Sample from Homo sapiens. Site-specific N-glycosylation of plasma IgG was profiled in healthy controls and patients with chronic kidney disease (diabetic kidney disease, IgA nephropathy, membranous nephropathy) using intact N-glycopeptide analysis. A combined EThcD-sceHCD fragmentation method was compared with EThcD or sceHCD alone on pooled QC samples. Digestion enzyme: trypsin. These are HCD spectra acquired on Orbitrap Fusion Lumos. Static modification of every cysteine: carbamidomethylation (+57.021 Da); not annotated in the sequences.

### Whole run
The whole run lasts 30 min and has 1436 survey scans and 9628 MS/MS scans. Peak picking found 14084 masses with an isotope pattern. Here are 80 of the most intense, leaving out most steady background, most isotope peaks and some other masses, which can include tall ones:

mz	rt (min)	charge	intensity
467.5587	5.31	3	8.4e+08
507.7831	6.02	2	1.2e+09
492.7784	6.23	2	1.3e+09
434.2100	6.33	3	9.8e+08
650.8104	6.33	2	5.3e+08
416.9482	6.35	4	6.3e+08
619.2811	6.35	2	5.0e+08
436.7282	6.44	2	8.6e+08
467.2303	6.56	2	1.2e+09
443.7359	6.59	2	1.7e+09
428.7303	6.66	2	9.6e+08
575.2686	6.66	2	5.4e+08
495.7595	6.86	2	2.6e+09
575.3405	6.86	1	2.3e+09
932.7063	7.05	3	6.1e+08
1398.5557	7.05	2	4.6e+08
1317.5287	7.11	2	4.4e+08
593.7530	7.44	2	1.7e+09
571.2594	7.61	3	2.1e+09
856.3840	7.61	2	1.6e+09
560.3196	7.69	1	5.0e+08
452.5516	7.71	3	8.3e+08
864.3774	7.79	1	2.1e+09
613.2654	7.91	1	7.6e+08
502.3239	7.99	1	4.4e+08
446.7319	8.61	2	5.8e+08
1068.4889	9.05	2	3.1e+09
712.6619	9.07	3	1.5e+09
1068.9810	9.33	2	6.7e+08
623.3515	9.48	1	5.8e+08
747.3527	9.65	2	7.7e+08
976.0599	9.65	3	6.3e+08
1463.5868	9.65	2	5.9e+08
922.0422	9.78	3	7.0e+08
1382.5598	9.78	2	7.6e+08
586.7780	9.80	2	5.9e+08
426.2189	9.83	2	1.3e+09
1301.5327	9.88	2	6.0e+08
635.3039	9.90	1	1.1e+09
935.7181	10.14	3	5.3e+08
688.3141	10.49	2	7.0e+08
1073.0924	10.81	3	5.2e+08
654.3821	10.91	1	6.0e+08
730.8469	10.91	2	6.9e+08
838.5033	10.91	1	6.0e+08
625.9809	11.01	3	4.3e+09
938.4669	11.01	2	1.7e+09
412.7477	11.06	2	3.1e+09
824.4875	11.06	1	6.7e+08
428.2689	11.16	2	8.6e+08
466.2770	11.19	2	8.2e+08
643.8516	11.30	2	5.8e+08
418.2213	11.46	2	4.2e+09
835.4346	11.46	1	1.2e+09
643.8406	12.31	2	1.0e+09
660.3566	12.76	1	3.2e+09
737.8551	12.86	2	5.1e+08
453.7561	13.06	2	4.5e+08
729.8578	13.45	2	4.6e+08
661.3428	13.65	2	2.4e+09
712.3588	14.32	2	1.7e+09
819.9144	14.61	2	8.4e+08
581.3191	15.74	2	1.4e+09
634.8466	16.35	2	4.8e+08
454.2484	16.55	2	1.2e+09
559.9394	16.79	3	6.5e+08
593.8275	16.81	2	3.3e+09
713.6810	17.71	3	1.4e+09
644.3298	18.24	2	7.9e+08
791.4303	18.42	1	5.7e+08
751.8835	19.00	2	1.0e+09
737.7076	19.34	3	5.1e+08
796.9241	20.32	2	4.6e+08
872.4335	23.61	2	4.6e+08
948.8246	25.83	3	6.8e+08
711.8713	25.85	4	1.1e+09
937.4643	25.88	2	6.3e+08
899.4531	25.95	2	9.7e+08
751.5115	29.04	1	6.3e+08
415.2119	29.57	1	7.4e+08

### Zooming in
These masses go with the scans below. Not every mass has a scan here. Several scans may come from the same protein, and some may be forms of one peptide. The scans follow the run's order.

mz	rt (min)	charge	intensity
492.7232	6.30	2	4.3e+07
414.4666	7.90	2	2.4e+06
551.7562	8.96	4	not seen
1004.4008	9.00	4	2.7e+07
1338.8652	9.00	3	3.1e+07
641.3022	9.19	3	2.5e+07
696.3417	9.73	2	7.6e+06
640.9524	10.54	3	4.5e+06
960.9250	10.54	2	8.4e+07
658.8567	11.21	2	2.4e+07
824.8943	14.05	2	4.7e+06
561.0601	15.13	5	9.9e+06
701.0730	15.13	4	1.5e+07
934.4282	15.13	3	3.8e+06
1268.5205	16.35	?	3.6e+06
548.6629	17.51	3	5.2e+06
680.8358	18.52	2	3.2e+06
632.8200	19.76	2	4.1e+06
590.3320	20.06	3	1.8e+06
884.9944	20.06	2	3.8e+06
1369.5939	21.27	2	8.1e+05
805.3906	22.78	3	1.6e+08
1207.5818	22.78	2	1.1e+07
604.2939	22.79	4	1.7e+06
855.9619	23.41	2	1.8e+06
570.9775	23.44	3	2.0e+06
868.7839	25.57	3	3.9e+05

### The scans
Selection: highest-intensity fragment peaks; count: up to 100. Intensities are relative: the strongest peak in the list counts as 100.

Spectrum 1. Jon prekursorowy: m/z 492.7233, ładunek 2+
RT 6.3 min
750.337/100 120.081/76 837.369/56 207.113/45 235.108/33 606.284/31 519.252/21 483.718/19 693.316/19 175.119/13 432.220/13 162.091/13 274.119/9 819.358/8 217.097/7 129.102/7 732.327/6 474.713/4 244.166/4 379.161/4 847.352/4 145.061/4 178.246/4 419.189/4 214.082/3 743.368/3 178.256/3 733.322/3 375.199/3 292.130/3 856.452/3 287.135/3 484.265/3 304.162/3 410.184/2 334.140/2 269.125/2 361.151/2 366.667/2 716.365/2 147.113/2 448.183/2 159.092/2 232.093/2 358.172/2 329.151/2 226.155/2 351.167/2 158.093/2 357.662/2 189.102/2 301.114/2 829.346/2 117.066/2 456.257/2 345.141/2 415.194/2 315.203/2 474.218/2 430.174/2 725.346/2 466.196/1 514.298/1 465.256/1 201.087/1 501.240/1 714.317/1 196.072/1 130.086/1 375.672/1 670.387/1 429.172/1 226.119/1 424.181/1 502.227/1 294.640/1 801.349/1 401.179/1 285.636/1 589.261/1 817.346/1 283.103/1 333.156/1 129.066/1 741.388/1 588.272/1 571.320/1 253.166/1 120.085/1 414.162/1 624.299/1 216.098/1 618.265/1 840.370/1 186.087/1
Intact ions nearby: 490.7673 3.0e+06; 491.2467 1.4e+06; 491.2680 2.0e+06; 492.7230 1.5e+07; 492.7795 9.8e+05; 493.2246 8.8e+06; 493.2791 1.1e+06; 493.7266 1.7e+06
Fragment annotation:
y(1)	175.119
y(2)	304.162
y(3)	375.199
y(4)	432.220
y(5)	519.252
y(6)	606.284
y(7)	693.316
y(8)	750.337
y(8)++	375.672
y(9)	837.369
y(9)++	419.189
b(2)	235.108
b(3)	292.130
b(4)	379.161
b(5)	466.196
y(1)-NH3	158.093
y(2)-NH3	287.135
y(3)-NH3	358.172
y(4)-NH3	415.194
y(5)-H2O	501.240
y(5)-NH3	502.227
y(6)-H2O	588.272
y(6)-NH3	589.261
y(6)-H2O++	294.640
y(8)-H2O	732.327
y(8)-H2O++	366.667
y(9)-H2O	819.358
y(9)-H2O++	410.184
b(2)-H2O	217.097
b(3)-H2O	274.119
b(4)-H2O	361.151
b(5)-H2O	448.183
a(2)	207.113
a(4)	351.167
parent-H2O++	483.718
int SG-CO	117.066
int GA	129.066
int SG	145.061
int AE	201.087
int SGS-H2O	214.082
int SGA	216.098
int SGS	232.093
int SGAE	345.141
F immonium	120.081
First choice: FSGSSSGAER
Probability correct: 0.99
Other contenders: -

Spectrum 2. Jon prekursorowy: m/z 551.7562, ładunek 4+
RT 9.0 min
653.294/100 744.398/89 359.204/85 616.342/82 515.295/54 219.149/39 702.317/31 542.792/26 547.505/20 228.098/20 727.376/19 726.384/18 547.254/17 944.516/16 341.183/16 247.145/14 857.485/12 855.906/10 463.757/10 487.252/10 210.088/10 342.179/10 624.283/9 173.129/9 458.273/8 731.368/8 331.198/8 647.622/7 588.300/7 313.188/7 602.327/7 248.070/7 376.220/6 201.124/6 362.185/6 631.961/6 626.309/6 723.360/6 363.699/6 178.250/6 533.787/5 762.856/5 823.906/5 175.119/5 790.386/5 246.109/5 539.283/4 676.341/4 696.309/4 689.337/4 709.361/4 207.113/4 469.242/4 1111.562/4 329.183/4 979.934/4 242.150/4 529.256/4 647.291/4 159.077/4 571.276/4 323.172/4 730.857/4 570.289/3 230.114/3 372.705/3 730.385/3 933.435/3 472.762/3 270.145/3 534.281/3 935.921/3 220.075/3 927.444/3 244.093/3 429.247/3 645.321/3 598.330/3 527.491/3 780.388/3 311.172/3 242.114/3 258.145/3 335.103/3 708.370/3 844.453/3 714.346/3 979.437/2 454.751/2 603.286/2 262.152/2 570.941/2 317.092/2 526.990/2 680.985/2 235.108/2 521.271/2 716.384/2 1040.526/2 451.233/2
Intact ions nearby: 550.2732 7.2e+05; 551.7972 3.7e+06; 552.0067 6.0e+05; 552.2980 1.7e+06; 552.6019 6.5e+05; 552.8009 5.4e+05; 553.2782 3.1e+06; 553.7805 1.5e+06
Fragment annotation:
y(3)	376.220
y(4)	539.283
y(4)++	270.145
y(5)	676.341
y(6)	790.386
y(7)	927.444
y(8)	1040.526
y(9)	1111.562
y(11)++	689.337
y(12)++	762.856
y(14)++	855.906
y(14)+++	570.941
y(15)++	935.921
y(15)+++	624.283
y(16)++	979.437
y(16)+++	653.294
y(17)+++	702.317
y(17)++++	526.990
b(2)	247.145
y(2)-NH3	258.145
y(4)-H2O	521.271
y(12)-CH4SO++	730.857
y(14)-CH4SO++	823.906
a(2)	219.149
parent-H2O++++	547.254
parent-NH3++++	547.505
int SCS-H2O	317.092
int SCS	335.103
int HEAL	451.233
y(14)+++ M+1	571.276
y(16)++ M+1	979.934
First choice: VFSCSVM[+15.9949]HEALHNHYTQK
Probability correct: 0.99
Other contenders: -

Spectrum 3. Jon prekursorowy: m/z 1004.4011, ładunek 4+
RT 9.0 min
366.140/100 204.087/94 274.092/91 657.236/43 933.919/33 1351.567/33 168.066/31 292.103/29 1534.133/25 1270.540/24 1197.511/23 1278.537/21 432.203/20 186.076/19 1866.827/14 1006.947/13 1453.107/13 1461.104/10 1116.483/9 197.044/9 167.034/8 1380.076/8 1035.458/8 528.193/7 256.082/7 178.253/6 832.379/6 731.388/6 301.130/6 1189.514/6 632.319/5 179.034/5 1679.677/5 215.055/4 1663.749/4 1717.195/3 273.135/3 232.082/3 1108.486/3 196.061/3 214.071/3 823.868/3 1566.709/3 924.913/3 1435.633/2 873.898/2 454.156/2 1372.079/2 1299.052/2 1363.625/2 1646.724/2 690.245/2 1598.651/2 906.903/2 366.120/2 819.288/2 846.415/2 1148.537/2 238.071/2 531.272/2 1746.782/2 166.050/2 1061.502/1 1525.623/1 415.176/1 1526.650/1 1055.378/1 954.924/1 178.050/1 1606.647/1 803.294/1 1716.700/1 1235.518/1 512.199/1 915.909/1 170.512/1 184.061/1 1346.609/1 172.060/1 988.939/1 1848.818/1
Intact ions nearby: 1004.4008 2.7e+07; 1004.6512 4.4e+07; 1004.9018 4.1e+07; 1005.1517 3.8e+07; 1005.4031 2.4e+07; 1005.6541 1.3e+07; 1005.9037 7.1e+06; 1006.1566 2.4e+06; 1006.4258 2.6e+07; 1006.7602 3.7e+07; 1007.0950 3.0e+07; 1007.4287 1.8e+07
Fragment annotation:
y(3)	432.203
y(4)	531.272
y(5)	632.319
y(6)	731.388
y(7)	846.415
y(9)	1061.502
y(10)	1148.537
y(12)	1363.625
b(2)	301.130
y(3)-NH3	415.176
y(12)-NH3	1346.609
a(2)	273.135
HexNAc-2H2O oxonium	168.066
HexNAc-H2O oxonium	186.076
HexNAc oxonium	204.087
NeuAc-H2O oxonium	274.092
NeuAc oxonium	292.103
HexHexNAc oxonium	366.140
HexHexNAcFuc oxonium	512.199
Hex2HexNAc oxonium	528.193
HexHexNAcNeuAc oxonium	657.236
Y0++	832.379
Y1++	933.919
Y1+Fuc++	1006.947
Y2++	1035.458
Y2+Fuc++	1108.486
Y3++	1116.483
Y4++	1197.511
Y5++	1278.537
Y0	1663.749
Y1	1866.827
First choice: HYTN[+2350.8304]SSQDVTVPCR
Probability correct: 0.90
Other contenders: -

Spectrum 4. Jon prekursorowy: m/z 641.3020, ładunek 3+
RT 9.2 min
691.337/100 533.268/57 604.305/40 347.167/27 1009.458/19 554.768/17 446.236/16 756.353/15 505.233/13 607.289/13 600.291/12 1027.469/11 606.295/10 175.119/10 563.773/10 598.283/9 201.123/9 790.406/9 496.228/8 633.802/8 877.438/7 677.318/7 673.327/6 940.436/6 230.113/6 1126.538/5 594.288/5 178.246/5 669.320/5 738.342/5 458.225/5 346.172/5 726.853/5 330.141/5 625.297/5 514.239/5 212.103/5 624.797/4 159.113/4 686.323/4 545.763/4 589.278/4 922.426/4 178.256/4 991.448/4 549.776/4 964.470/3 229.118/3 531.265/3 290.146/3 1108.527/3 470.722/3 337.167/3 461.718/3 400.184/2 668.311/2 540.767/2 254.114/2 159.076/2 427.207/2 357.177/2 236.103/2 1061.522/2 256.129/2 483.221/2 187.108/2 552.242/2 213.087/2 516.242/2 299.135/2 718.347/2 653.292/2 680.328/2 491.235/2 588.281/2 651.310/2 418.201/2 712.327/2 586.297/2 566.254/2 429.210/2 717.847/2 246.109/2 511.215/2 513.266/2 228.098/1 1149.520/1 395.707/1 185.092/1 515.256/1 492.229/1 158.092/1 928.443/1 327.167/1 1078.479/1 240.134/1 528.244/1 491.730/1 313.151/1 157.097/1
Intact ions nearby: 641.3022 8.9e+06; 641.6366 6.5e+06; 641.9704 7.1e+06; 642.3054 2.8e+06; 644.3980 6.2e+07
Fragment annotation: none made
First choice: unassigned

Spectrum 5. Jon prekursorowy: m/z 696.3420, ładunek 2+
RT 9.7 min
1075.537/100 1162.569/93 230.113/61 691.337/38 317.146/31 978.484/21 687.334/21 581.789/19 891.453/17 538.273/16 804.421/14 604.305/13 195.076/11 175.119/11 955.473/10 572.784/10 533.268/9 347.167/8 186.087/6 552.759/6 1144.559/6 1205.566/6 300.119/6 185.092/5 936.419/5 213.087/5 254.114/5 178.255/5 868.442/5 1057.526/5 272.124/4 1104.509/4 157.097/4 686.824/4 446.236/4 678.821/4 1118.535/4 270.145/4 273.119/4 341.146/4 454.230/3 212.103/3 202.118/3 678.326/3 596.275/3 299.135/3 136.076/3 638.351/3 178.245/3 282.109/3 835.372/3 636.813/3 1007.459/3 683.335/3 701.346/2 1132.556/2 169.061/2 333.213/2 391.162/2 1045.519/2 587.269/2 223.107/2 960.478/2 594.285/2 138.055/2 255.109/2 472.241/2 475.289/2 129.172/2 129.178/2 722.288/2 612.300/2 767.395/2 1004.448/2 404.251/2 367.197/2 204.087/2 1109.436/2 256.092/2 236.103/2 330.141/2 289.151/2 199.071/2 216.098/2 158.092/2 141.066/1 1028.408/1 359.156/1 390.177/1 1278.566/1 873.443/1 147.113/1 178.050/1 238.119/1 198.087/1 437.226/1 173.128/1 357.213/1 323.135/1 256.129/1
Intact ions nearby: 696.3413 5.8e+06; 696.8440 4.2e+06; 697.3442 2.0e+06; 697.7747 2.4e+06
Fragment annotation:
y(1)	175.119
y(3)	347.167
y(4)	446.236
y(5)	533.268
y(6)	604.305
y(7)	691.337
y(8)	804.421
y(9)	891.453
y(10)	978.484
y(11)	1075.537
y(11)++	538.273
y(12)	1162.569
y(12)++	581.789
b(2)	230.113
b(3)	317.146
b(7)	701.346
b(11)	1045.519
y(1)-NH3	158.092
y(2)-NH3	273.119
y(3)-NH3	330.141
y(9)-H2O	873.443
y(9)-H2O++	437.226
y(10)-H2O	960.478
y(11)-H2O	1057.526
y(12)-H2O	1144.559
y(12)-H2O++	572.784
y(13)-H2O++	636.813
b(2)-H2O	212.103
b(2)-NH3	213.087
b(3)-H2O	299.135
b(3)-NH3	300.119
b(7)-H2O	683.335
a(2)	202.118
a(3)	289.151
parent-H2O++	687.334
int VG	157.097
int SP	185.092
int QS-H2O	198.087
int QS	216.098
int SPS-H2O	254.114
int SPS	272.124
int SPSS	359.156
int PSSLS	472.241
First choice: TQSPSSLSASVGDR
Probability correct: 0.99
Other contenders: -

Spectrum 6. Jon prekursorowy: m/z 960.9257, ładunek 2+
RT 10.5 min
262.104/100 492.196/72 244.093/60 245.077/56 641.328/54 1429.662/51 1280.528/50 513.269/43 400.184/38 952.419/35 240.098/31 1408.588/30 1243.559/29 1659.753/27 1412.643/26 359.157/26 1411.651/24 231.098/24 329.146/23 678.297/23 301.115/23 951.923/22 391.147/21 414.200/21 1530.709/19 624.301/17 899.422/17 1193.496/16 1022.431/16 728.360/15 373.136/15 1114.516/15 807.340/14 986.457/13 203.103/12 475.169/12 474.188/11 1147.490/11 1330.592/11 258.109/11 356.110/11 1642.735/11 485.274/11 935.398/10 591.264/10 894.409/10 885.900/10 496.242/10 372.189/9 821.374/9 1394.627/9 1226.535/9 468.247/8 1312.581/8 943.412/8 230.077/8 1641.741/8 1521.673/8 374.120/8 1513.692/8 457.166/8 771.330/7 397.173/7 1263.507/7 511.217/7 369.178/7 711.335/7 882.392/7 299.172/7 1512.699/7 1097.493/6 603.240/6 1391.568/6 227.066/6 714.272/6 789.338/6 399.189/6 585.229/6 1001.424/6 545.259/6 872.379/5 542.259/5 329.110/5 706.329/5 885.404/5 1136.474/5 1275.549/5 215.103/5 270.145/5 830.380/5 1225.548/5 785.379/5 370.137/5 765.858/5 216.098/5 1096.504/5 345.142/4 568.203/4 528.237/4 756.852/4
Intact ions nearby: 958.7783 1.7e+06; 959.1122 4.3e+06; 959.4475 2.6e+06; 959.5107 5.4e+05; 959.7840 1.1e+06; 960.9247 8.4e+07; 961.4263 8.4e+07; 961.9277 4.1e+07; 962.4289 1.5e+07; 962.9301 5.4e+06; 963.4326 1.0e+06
Fragment annotation:
y(2)	262.104
y(3)	391.147
y(4)	492.196
y(5)	591.264
y(6)	678.297
y(7)	807.340
y(8)	935.398
y(9)	1022.431
y(10)	1136.474
y(11)	1193.496
y(12)	1280.528
y(13)	1408.588
y(14)	1521.673
b(2)	215.103
b(3)	329.146
b(4)	400.184
b(5)	513.269
b(6)	641.328
b(7)	728.360
b(8)	785.379
b(9)	899.422
b(10)	986.457
b(11)	1114.516
b(12)	1243.559
b(13)	1330.592
b(14)	1429.662
b(15)	1530.709
b(16)	1659.753
y(2)-H2O	244.093
y(2)-NH3	245.077
y(3)-H2O	373.136
y(3)-NH3	374.120
y(4)-H2O	474.188
y(4)-NH3	475.169
y(12)-NH3	1263.507
y(13)-NH3	1391.568
b(5)-NH3	496.242
b(6)-NH3	624.301
b(7)-NH3	711.335
b(9)-NH3	882.392
b(11)-H2O	1096.504
b(11)-NH3	1097.493
b(12)-H2O	1225.548
b(12)-NH3	1226.535
b(13)-H2O	1312.581
b(14)-H2O	1411.651
b(14)-NH3	1412.643
b(15)-H2O	1512.699
b(15)-NH3	1513.692
b(16)-H2O	1641.741
b(16)-NH3	1642.735
a(4)	372.189
a(5)	485.274
parent-H2O++	951.923
parent-NH3++	952.419
int TE-CO	203.103
int QS	216.098
int DN	230.077
int TE	231.098
int QE-H2O	240.098
int QE	258.109
int NAL	299.172
int DNA	301.115
int SQE	345.142
int TEQ	359.157
int DNAL	414.200
First choice: VDNALQSGNSQESVTEQD
Probability correct: 0.99
Other contenders: -

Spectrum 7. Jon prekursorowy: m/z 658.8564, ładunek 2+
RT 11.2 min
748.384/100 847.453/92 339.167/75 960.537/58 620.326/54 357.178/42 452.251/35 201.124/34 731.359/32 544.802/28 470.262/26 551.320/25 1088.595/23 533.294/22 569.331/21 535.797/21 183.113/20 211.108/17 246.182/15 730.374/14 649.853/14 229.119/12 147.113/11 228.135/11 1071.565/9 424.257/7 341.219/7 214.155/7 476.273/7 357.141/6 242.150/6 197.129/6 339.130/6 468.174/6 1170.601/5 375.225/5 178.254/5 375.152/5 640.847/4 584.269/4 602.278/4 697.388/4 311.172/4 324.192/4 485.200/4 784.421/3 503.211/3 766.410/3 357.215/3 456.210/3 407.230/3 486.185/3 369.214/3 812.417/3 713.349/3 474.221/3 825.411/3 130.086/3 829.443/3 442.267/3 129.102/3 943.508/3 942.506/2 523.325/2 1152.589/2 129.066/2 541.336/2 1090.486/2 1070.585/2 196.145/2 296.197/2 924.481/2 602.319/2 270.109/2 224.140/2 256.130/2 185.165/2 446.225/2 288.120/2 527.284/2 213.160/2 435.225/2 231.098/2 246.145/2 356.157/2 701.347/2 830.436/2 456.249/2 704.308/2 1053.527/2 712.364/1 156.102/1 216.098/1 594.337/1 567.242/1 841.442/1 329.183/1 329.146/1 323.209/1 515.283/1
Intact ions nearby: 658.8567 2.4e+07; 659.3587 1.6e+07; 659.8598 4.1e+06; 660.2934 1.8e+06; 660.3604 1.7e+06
Fragment annotation: none made
First choice: no reliable match

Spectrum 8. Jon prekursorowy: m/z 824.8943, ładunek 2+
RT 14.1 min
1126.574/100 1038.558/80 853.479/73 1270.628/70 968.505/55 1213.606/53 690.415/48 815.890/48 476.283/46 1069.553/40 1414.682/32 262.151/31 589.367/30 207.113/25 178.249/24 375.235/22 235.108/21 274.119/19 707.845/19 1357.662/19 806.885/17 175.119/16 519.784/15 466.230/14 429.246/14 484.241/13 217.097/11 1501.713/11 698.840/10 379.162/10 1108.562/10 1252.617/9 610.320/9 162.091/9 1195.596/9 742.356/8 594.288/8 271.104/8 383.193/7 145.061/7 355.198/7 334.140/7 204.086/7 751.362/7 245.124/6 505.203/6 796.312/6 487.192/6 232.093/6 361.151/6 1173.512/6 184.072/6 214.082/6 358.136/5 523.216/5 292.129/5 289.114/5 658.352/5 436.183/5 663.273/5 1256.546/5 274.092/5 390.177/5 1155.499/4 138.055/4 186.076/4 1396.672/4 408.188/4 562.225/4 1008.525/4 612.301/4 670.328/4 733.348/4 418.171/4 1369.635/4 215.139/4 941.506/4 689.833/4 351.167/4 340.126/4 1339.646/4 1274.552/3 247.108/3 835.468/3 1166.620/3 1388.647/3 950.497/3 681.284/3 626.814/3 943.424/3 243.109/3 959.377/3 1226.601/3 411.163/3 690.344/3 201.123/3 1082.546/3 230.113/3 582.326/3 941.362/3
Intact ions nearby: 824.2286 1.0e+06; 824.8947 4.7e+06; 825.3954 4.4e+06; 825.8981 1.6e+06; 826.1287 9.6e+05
Fragment annotation:
y(8)	968.505
y(10)	1126.574
y(12)	1270.628
y(13)	1357.662
y(14)	1414.682
y(14)++	707.845
y(15)	1501.713
y(15)++	751.362
b(2)	235.108
b(3)	292.129
b(4)	379.162
b(6)	523.216
b(8)	681.284
y(8)-H2O	950.497
y(10)-H2O	1108.562
y(12)-H2O	1252.617
y(12)-H2O++	626.814
y(13)-H2O	1339.646
y(13)-H2O++	670.328
y(14)-H2O	1396.672
y(14)-H2O++	698.840
y(15)-H2O++	742.356
b(2)-H2O	217.097
b(3)-H2O	274.119
b(4)-H2O	361.151
b(6)-H2O	505.203
b(8)-H2O	663.273
a(2)	207.113
a(4)	351.167
parent-H2O++	815.890
int SGS-H2O	214.082
int SGS	232.093
int GSSG	289.114
First choice: FSGSSGSAERYLTISS
Probability correct: 0.60
Other contenders: FSGSSSGAERYLTISS, 0.10
The peaks leave doubt about the order of one residue pair.

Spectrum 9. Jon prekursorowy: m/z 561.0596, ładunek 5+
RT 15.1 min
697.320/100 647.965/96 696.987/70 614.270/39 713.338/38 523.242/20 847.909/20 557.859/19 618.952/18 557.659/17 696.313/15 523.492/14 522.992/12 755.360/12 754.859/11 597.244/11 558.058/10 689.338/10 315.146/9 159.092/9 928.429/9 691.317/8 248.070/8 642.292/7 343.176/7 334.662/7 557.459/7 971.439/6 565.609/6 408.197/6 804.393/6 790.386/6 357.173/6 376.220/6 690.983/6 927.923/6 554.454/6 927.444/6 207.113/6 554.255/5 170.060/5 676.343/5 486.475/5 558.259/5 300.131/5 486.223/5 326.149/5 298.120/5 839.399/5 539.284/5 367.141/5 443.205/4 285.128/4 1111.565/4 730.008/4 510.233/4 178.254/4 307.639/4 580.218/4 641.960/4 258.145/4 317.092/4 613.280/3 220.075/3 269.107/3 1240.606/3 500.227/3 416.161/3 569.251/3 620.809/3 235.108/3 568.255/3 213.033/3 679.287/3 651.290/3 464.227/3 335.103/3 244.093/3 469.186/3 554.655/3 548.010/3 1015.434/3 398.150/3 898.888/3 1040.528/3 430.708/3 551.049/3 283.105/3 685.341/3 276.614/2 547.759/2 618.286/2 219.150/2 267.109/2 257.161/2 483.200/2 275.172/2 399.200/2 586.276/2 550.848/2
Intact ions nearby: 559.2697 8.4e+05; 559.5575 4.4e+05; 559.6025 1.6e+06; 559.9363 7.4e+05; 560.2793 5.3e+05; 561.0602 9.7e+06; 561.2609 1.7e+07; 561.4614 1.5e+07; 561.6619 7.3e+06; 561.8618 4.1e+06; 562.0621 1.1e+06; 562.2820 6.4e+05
Compared with scan 2, this peptide measures about 597.27 Da heavier. Recurring here: scan 2's y(3), y(4), y(5), y(6), y(7), y(8), y(9) and y(11)++.
Fragment annotation:
y(2)	275.172
y(3)	376.220
y(4)	539.284
y(5)	676.343
y(6)	790.386
y(7)	927.444
y(7)++	464.227
y(8)	1040.528
y(9)	1111.565
y(10)	1240.606
y(10)++	620.809
y(11)++	689.338
y(12)++	754.859
y(13)++	804.393
y(14)++	847.909
y(14)+++	565.609
y(15)++	927.923
y(15)+++	618.952
y(16)++	971.439
y(16)+++	647.965
y(17)+++	696.987
y(18)+++	730.008
b(2)	315.146
b(3)	443.205
b(4)	500.227
b(5)	614.270
b(6)	713.338
y(2)-H2O	257.161
y(2)-NH3	258.145
y(14)-NH3++	839.399
b(2)-NH3	298.120
b(4)-NH3	483.200
b(5)-NH3	597.244
b(6)-NH3	696.313
a(5)	586.276
a(6)	685.341
parent-H2O^5	557.459
parent-NH3^5	557.659
int FS-CO	207.113
int SC-CO	220.075
int FS	235.108
int SC	248.070
int HE	267.109
int MH	269.107
int QGN	300.131
int SCS-H2O	317.092
int SCS	335.103
int MHE	398.150
int QGNV	399.200
int MHEA	469.186
W immonium	159.092
parent-NH3^5 M+1	557.859
parent-NH3^5 M+2	558.058
parent-NH3^5 M+3	558.259
y(17)+++ M+1	697.320
y(12)++ M+1	755.360
y(15)++ M+1	928.429
First choice: WQQGNVFSCSVMHEALHNHYTQK
Probability correct: 0.99
Other contenders: -

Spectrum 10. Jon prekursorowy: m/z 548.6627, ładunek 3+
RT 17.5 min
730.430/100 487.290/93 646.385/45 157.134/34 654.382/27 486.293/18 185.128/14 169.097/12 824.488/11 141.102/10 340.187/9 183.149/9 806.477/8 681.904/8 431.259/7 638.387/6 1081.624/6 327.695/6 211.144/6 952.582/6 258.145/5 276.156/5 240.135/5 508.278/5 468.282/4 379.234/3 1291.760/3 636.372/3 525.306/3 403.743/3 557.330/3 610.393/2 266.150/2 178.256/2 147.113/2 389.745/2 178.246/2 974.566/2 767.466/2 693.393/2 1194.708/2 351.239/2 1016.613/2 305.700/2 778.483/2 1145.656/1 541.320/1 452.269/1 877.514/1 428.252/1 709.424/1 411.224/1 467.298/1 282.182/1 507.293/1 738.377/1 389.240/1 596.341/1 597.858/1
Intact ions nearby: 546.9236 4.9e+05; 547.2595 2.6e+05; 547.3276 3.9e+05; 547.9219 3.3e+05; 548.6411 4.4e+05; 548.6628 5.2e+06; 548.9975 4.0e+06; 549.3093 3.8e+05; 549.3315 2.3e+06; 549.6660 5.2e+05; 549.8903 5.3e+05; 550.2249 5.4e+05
Fragment annotation: none made
First choice: unassigned

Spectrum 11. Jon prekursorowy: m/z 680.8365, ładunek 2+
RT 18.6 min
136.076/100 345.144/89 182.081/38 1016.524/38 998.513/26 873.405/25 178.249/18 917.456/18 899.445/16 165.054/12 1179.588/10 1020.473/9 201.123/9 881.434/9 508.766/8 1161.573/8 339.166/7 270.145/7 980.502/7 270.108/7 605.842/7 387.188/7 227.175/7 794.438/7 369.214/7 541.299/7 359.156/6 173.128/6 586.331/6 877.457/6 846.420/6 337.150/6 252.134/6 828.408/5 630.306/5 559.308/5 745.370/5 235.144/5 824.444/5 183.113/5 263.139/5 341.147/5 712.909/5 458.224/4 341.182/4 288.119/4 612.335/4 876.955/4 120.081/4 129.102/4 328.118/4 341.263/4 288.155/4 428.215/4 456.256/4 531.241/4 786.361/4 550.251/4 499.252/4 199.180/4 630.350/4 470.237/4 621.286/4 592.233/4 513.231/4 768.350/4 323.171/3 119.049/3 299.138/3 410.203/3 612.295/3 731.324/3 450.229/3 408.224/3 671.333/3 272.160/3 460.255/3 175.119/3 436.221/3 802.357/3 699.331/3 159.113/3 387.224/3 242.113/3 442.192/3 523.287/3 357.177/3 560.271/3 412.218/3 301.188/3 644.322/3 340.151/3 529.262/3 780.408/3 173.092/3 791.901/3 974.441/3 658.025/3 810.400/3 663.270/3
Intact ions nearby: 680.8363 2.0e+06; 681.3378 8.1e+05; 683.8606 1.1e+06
Fragment annotation:
y(1)	182.081
y(2)	345.144
y(6)	731.324
y(7)	802.357
y(8)	873.405
y(9)	974.441
b(2)	201.123
b(3)	288.155
b(4)	387.224
b(6)	559.308
b(7)	630.350
b(8)	745.370
b(9)	846.420
b(10)	917.456
b(11)	1016.524
b(12)	1179.588
b(2)-H2O	183.113
b(3)-H2O	270.145
b(4)-H2O	369.214
b(6)-H2O	541.299
b(7)-H2O	612.335
b(9)-H2O	828.408
b(10)-H2O	899.445
b(11)-H2O	998.513
b(12)-H2O	1161.573
a(2)	173.128
int TA	173.092
int VY-CO	235.144
int VY	263.139
int ADT-H2O	270.108
int VTA	272.160
int ADT	288.119
int TAAD	359.156
int DTAV	387.188
Y immonium	136.076
First choice: LSSVTAADTAVYY
Probability correct: 0.99
Other contenders: -

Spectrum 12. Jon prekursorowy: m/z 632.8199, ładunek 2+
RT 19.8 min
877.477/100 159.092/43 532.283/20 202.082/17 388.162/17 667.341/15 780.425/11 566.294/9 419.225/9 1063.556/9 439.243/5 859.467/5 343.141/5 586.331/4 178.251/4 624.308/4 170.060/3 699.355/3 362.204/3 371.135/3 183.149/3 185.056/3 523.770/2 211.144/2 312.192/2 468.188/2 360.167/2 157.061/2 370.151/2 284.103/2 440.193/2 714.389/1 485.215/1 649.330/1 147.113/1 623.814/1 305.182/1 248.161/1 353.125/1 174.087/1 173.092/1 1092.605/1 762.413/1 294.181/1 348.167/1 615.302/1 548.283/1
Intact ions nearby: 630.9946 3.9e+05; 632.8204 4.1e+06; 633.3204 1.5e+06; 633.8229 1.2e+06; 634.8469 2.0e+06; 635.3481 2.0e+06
Fragment annotation:
y(1)	147.113
b(5)	586.331
b(6)	714.389
parent-H2O++	623.814
parent-NH3++	624.308
First choice: SLQTRQQM[+15.9949]EK
Probability correct: 0.30
Other contenders: NCIPLDTYLR, 0.15
More than one sequence is compatible with the scan.

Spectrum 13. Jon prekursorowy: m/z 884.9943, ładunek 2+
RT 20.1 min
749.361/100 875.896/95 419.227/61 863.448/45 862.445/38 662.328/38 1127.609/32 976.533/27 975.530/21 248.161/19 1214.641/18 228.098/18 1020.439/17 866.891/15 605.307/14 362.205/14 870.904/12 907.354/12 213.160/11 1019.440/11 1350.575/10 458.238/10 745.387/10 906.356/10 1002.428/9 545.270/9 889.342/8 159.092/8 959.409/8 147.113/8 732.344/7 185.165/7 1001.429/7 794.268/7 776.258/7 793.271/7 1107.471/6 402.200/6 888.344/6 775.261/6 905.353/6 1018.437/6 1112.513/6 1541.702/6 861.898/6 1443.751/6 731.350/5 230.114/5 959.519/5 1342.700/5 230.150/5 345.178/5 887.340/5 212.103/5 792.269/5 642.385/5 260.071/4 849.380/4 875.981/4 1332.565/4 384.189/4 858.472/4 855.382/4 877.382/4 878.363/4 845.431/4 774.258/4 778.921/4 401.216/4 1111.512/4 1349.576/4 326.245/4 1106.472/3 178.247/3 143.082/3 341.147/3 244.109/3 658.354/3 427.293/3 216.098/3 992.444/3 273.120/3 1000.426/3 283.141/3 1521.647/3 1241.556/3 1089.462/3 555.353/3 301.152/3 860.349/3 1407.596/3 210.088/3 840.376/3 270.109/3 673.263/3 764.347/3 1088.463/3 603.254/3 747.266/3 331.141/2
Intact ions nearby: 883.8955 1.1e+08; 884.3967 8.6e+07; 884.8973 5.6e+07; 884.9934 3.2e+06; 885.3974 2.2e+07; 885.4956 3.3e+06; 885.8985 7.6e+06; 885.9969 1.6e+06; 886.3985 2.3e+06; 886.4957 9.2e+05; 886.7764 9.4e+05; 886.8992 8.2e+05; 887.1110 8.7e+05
Fragment annotation:
y(4)	458.238
y(5)	545.270
y(6)	658.354
y(7)	745.387
y(8)	858.472
y(9)	959.519
y(11)	1127.609
y(12)	1214.641
y(13)	1342.700
y(14)	1443.751
y(15)++	778.921
b(2)	213.160
b(3)	326.245
b(4)	427.293
b(5)	555.353
b(6)	642.385
a(2)	185.165
First choice: IVLTQSPATLSLSPGER
Probability correct: 0.85
Other contenders: -

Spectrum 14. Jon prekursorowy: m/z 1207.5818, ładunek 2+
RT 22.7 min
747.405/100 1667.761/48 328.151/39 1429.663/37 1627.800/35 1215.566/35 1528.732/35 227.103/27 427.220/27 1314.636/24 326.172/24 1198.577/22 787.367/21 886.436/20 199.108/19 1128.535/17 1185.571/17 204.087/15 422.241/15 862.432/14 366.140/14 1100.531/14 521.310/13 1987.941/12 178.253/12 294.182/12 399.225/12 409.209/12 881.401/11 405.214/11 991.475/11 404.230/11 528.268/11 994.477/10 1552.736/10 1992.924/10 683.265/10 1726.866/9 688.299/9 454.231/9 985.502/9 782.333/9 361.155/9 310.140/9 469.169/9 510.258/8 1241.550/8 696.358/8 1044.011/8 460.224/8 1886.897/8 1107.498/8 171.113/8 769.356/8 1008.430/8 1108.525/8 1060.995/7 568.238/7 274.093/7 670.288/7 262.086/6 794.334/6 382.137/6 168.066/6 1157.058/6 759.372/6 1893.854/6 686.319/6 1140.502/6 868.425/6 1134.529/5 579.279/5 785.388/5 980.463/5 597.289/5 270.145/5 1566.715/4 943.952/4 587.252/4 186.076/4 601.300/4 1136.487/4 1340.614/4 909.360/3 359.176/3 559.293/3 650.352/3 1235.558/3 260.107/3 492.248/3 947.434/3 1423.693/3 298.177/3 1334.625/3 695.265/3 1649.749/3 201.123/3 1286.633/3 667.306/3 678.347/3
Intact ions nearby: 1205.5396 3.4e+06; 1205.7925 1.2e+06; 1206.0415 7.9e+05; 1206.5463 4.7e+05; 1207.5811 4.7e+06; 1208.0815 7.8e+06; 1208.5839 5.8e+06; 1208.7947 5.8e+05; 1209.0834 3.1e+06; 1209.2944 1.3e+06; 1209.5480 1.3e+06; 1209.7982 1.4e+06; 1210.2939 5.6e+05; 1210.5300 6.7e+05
Fragment annotation:
y(2)	294.182
y(3)	422.241
y(4)	521.310
y(5)	650.352
y(6)	747.405
y(7)	862.432
y(8)	991.475
y(9)	1128.535
y(10)	1215.566
y(11)	1314.636
y(12)	1429.663
y(13)	1528.732
y(14)	1627.800
y(15)	1726.866
y(16)	1886.897
y(16)++	943.952
y(17)	1987.941
y(17)++	994.477
y(18)++	1044.011
y(19)++	1108.525
y(20)++	1157.058
b(2)	199.108
b(3)	328.151
b(4)	427.220
b(5)	528.268
b(6)	688.299
b(7)	787.367
b(8)	886.436
b(9)	985.502
b(10)	1100.531
b(12)	1286.633
b(13)	1423.693
b(14)	1552.736
b(15)	1667.761
b(17)	1893.854
b(17)++	947.434
b(18)	1992.924
b(19)++	1060.995
b(20)++	1134.529
y(3)-H2O	404.230
y(3)-NH3	405.214
b(3)-H2O	310.140
b(4)-H2O	409.209
b(5)-H2O	510.258
b(6)-H2O	670.288
b(7)-H2O	769.356
b(8)-H2O	868.425
b(15)-H2O	1649.749
a(2)	171.113
a(4)	399.225
a(7)	759.372
parent-H2O++	1198.577
int VT	201.123
int PE	227.103
int CV	260.107
int TC	262.086
int PEV	326.172
int CVV	359.176
int VTC	361.155
int HED	382.137
int PEVQ	454.231
int VTCV	460.224
int SHED	469.169
int PEVTC	587.252
int PEVQF	601.300
int PEVTCV	686.319
First choice: TPEVTCVVVDVSHEDPEVQFK
Probability correct: 0.99
Other contenders: -

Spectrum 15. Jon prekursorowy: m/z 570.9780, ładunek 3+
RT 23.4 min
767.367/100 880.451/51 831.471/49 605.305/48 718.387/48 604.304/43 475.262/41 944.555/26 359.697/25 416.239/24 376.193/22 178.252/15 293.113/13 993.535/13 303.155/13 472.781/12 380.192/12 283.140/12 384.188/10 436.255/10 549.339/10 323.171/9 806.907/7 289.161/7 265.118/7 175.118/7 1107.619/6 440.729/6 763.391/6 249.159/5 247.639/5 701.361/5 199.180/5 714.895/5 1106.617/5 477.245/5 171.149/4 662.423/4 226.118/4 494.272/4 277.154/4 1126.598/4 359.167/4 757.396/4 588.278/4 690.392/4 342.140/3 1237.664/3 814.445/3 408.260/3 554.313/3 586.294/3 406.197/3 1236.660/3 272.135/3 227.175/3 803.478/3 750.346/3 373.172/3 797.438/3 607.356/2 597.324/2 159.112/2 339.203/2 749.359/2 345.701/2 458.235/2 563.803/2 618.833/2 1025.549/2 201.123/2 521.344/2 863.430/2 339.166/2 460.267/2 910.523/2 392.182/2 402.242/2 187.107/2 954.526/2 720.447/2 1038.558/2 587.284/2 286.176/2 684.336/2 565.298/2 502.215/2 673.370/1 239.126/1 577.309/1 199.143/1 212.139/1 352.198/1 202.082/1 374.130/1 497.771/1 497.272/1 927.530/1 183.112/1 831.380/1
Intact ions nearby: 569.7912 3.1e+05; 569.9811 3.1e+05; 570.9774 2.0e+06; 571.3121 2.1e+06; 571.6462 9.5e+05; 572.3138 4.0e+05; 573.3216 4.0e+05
Fragment annotation:
y(1)	175.118
y(2)	289.161
y(3)	376.193
y(4)	475.262
y(5)	604.304
y(6)	767.367
y(6)++	384.188
y(7)	880.451
y(7)++	440.729
y(8)	993.535
y(8)++	497.272
y(9)	1106.617
y(12)++	714.895
b(3)	283.140
b(4)	380.192
b(5)	477.245
b(6)	605.305
b(7)	718.387
b(8)	831.471
b(9)	944.555
b(10)	1107.619
b(11)	1236.660
y(2)-NH3	272.135
y(3)-NH3	359.167
y(4)-NH3	458.235
y(5)-H2O	586.294
y(6)-H2O	749.359
y(6)-NH3	750.346
y(7)-NH3	863.430
b(6)-NH3	588.278
b(7)-NH3	701.361
b(8)-NH3	814.445
b(9)-NH3	927.530
a(4)	352.198
a(6)	577.309
a(7)	690.392
a(8)	803.478
parent-NH3+++	565.298
int VS-CO	159.112
int VS	187.107
int LL-CO	199.180
int SN	202.082
int QP	226.118
int LL	227.175
int IY-CO	249.159
int YE-CO	265.118
int IY	277.154
int YE	293.113
int QPP	323.171
int PQL	339.203
int YEV	392.182
int IYE	406.197
int PPQL	436.255
int PPQLL	549.339
int PPQLLI	662.423
y(8)++ M+1	497.771
b(11) M+1	1237.664
First choice: PGQPPQLLIYEVSNR
Probability correct: 0.99
Other contenders: -

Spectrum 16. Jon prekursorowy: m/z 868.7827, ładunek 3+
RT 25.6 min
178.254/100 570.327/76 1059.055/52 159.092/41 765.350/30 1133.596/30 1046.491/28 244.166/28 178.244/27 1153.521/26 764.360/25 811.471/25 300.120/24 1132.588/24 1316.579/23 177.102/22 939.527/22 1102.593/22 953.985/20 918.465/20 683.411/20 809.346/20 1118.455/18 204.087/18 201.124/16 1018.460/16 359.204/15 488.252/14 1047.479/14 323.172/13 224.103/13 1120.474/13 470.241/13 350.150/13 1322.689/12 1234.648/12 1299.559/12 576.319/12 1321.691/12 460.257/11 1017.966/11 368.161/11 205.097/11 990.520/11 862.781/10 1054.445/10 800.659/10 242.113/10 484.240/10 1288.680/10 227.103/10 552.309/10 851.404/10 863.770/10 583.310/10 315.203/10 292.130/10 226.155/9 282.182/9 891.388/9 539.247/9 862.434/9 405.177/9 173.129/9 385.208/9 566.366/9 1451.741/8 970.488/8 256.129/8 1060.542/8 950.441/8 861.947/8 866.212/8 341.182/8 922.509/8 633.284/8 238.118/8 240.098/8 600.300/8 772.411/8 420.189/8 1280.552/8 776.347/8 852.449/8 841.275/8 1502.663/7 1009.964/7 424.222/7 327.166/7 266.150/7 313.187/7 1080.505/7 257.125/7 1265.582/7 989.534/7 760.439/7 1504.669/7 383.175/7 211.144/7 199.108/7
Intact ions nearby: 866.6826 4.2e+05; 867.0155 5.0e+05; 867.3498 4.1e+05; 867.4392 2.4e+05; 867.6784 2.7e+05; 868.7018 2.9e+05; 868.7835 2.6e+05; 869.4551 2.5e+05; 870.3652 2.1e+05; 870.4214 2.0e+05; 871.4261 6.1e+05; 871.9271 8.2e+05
Fragment annotation:
y(5)	576.319
y(7)	760.439
y(10)	989.534
y(12)	1133.596
y(13)	1234.648
y(14)	1321.691
y(18)++	918.465
y(19)++	953.985
y(21)++	1059.055
y(22)++	1132.588
b(3)	242.113
b(4)	341.182
b(5)	488.252
b(3)-H2O	224.103
b(4)-H2O	323.172
b(5)-H2O	470.241
a(4)	313.187
a(5)	460.257
parent-H2O+++	862.781
y(14) M+1	1322.689
First choice: GPSVFPLAPCSR[+14.0157]STSGGTAALGCLVK
Probability correct: 0.35
Other contenders: -

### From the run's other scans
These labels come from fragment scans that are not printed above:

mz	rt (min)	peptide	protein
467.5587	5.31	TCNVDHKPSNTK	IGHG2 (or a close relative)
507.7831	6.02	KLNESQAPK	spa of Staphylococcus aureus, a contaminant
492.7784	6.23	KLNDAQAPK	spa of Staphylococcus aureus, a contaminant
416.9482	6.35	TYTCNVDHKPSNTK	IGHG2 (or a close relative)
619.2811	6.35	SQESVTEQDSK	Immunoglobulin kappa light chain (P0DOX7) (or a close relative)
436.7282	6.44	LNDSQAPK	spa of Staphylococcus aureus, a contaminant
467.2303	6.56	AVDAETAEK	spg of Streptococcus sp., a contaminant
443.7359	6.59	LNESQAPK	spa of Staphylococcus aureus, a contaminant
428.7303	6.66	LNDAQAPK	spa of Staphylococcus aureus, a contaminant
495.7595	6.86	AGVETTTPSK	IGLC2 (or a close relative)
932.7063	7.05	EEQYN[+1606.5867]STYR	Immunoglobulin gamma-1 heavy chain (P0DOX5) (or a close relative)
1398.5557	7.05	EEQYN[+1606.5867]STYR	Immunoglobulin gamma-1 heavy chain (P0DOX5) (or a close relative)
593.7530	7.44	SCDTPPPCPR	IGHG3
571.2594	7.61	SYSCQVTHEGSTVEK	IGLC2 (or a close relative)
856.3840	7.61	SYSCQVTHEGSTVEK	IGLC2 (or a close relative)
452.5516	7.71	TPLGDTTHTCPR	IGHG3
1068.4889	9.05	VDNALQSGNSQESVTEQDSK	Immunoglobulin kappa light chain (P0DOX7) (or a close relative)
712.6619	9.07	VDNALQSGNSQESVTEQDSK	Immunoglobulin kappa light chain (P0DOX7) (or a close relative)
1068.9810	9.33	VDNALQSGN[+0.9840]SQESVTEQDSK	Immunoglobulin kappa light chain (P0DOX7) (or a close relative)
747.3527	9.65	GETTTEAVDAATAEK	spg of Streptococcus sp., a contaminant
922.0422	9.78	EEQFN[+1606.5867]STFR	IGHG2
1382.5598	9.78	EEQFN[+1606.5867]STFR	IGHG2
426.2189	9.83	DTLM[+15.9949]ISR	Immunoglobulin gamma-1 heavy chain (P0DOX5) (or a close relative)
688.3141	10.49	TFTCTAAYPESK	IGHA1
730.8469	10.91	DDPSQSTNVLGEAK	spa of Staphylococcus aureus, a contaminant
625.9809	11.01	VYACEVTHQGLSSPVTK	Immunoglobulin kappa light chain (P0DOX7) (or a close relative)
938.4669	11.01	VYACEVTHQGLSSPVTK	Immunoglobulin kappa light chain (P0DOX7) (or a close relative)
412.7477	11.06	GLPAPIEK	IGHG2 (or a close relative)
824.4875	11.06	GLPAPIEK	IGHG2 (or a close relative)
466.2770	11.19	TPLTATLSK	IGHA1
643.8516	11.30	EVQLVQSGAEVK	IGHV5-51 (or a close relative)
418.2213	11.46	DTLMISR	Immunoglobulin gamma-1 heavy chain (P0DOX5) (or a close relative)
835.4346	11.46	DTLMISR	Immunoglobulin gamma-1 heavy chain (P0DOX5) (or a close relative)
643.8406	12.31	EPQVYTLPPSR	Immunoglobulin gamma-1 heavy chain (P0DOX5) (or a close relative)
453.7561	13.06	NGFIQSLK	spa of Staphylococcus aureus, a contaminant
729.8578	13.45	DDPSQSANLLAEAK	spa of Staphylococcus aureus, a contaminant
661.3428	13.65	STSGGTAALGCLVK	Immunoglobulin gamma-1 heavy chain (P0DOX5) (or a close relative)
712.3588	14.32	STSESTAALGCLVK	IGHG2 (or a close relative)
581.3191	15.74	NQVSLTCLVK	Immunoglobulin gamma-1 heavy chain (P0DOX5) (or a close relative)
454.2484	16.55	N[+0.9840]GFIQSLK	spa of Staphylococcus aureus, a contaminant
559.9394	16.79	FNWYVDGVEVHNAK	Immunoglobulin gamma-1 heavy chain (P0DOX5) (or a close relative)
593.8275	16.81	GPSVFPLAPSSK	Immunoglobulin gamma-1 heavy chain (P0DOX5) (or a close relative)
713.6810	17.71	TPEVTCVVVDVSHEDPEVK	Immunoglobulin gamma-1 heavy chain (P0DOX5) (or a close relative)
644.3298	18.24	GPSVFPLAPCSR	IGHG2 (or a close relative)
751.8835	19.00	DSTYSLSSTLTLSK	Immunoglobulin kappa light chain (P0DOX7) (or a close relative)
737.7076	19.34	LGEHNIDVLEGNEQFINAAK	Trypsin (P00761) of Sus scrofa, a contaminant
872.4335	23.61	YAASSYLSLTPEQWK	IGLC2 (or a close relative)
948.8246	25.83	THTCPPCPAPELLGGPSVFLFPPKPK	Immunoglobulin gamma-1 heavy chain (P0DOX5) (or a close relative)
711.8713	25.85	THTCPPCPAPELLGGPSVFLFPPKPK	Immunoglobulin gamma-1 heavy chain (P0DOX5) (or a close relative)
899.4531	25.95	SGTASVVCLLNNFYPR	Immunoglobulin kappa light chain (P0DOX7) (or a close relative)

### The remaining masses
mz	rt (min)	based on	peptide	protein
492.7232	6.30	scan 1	FSGSSSGAER	IGLV4-69
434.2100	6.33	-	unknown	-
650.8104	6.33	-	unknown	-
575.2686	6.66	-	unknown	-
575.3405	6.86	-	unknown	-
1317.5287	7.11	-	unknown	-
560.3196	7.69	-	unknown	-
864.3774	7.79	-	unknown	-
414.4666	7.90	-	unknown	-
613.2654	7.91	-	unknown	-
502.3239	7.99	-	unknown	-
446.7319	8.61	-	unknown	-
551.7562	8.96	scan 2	VFSCSVM[+15.9949]HEALHNHYTQK	Immunoglobulin gamma-1 heavy chain (P0DOX5) (or a close relative)
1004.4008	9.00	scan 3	HYTN[+2350.8304]SSQDVTVPCR	Immunoglobulin alpha-2 heavy chain (P0DOX2) (or a close relative)
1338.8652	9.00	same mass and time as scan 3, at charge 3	HYTN[+2350.8304]SSQDVTVPCR	Immunoglobulin alpha-2 heavy chain (P0DOX2) (or a close relative)
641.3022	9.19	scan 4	unknown	-
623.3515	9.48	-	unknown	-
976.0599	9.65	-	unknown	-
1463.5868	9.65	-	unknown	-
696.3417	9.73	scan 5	TQSPSSLSASVGDR	IGKV1-39 (or a close relative)
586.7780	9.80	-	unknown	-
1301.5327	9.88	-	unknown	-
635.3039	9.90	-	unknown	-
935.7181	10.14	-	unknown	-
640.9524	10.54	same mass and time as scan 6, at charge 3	VDNALQSGNSQESVTEQD	Immunoglobulin kappa light chain (P0DOX7) (or a close relative)
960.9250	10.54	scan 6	VDNALQSGNSQESVTEQD	Immunoglobulin kappa light chain (P0DOX7) (or a close relative)
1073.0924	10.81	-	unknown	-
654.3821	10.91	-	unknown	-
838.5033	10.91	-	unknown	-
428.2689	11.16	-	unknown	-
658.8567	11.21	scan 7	unknown	-
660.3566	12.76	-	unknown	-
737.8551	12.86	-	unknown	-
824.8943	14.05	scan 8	FSGSSGSAERYLTISS (uncertain)	-
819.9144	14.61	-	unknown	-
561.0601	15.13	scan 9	WQQGNVFSCSVMHEALHNHYTQK	Immunoglobulin gamma-1 heavy chain (P0DOX5) (or a close relative)
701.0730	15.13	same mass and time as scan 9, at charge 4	WQQGNVFSCSVMHEALHNHYTQK	Immunoglobulin gamma-1 heavy chain (P0DOX5) (or a close relative)
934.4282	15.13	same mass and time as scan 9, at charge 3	WQQGNVFSCSVMHEALHNHYTQK	Immunoglobulin gamma-1 heavy chain (P0DOX5) (or a close relative)
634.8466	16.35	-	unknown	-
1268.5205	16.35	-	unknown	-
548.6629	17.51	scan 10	unknown	-
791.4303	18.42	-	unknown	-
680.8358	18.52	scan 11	LSSVTAADTAVYY	IGHV4-31 (or a close relative)
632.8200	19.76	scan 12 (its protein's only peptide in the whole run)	SLQTRQQM[+15.9949]EK (only a guess)	AKAP9, if the peptide is right (rests on one peptide)
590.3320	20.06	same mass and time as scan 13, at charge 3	IVLTQSPATLSLSPGER	IGKV3D-20 (or a close relative)
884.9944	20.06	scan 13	IVLTQSPATLSLSPGER	IGKV3D-20 (or a close relative)
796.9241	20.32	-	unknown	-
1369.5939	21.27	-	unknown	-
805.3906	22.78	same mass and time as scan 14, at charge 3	TPEVTCVVVDVSHEDPEVQFK	IGHG3
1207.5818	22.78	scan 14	TPEVTCVVVDVSHEDPEVQFK	IGHG3
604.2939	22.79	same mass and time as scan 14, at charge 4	TPEVTCVVVDVSHEDPEVQFK	IGHG3
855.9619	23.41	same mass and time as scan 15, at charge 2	PGQPPQLLIYEVSNR	IGKV2D-29
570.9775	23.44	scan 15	PGQPPQLLIYEVSNR	IGKV2D-29
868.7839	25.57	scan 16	GPSVFPLAPCSR[+14.0157]STSGGTAALGCLVK (only a guess)	IGHG3, if the peptide is right
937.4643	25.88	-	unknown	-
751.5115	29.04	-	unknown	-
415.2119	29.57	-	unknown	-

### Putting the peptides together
- Scans 2 and 9: 2 peptides of Immunoglobulin gamma-1 heavy chain (P0DOX5). These scans cover residues 419-441 of its 449 residues. Each could also come from a close relative.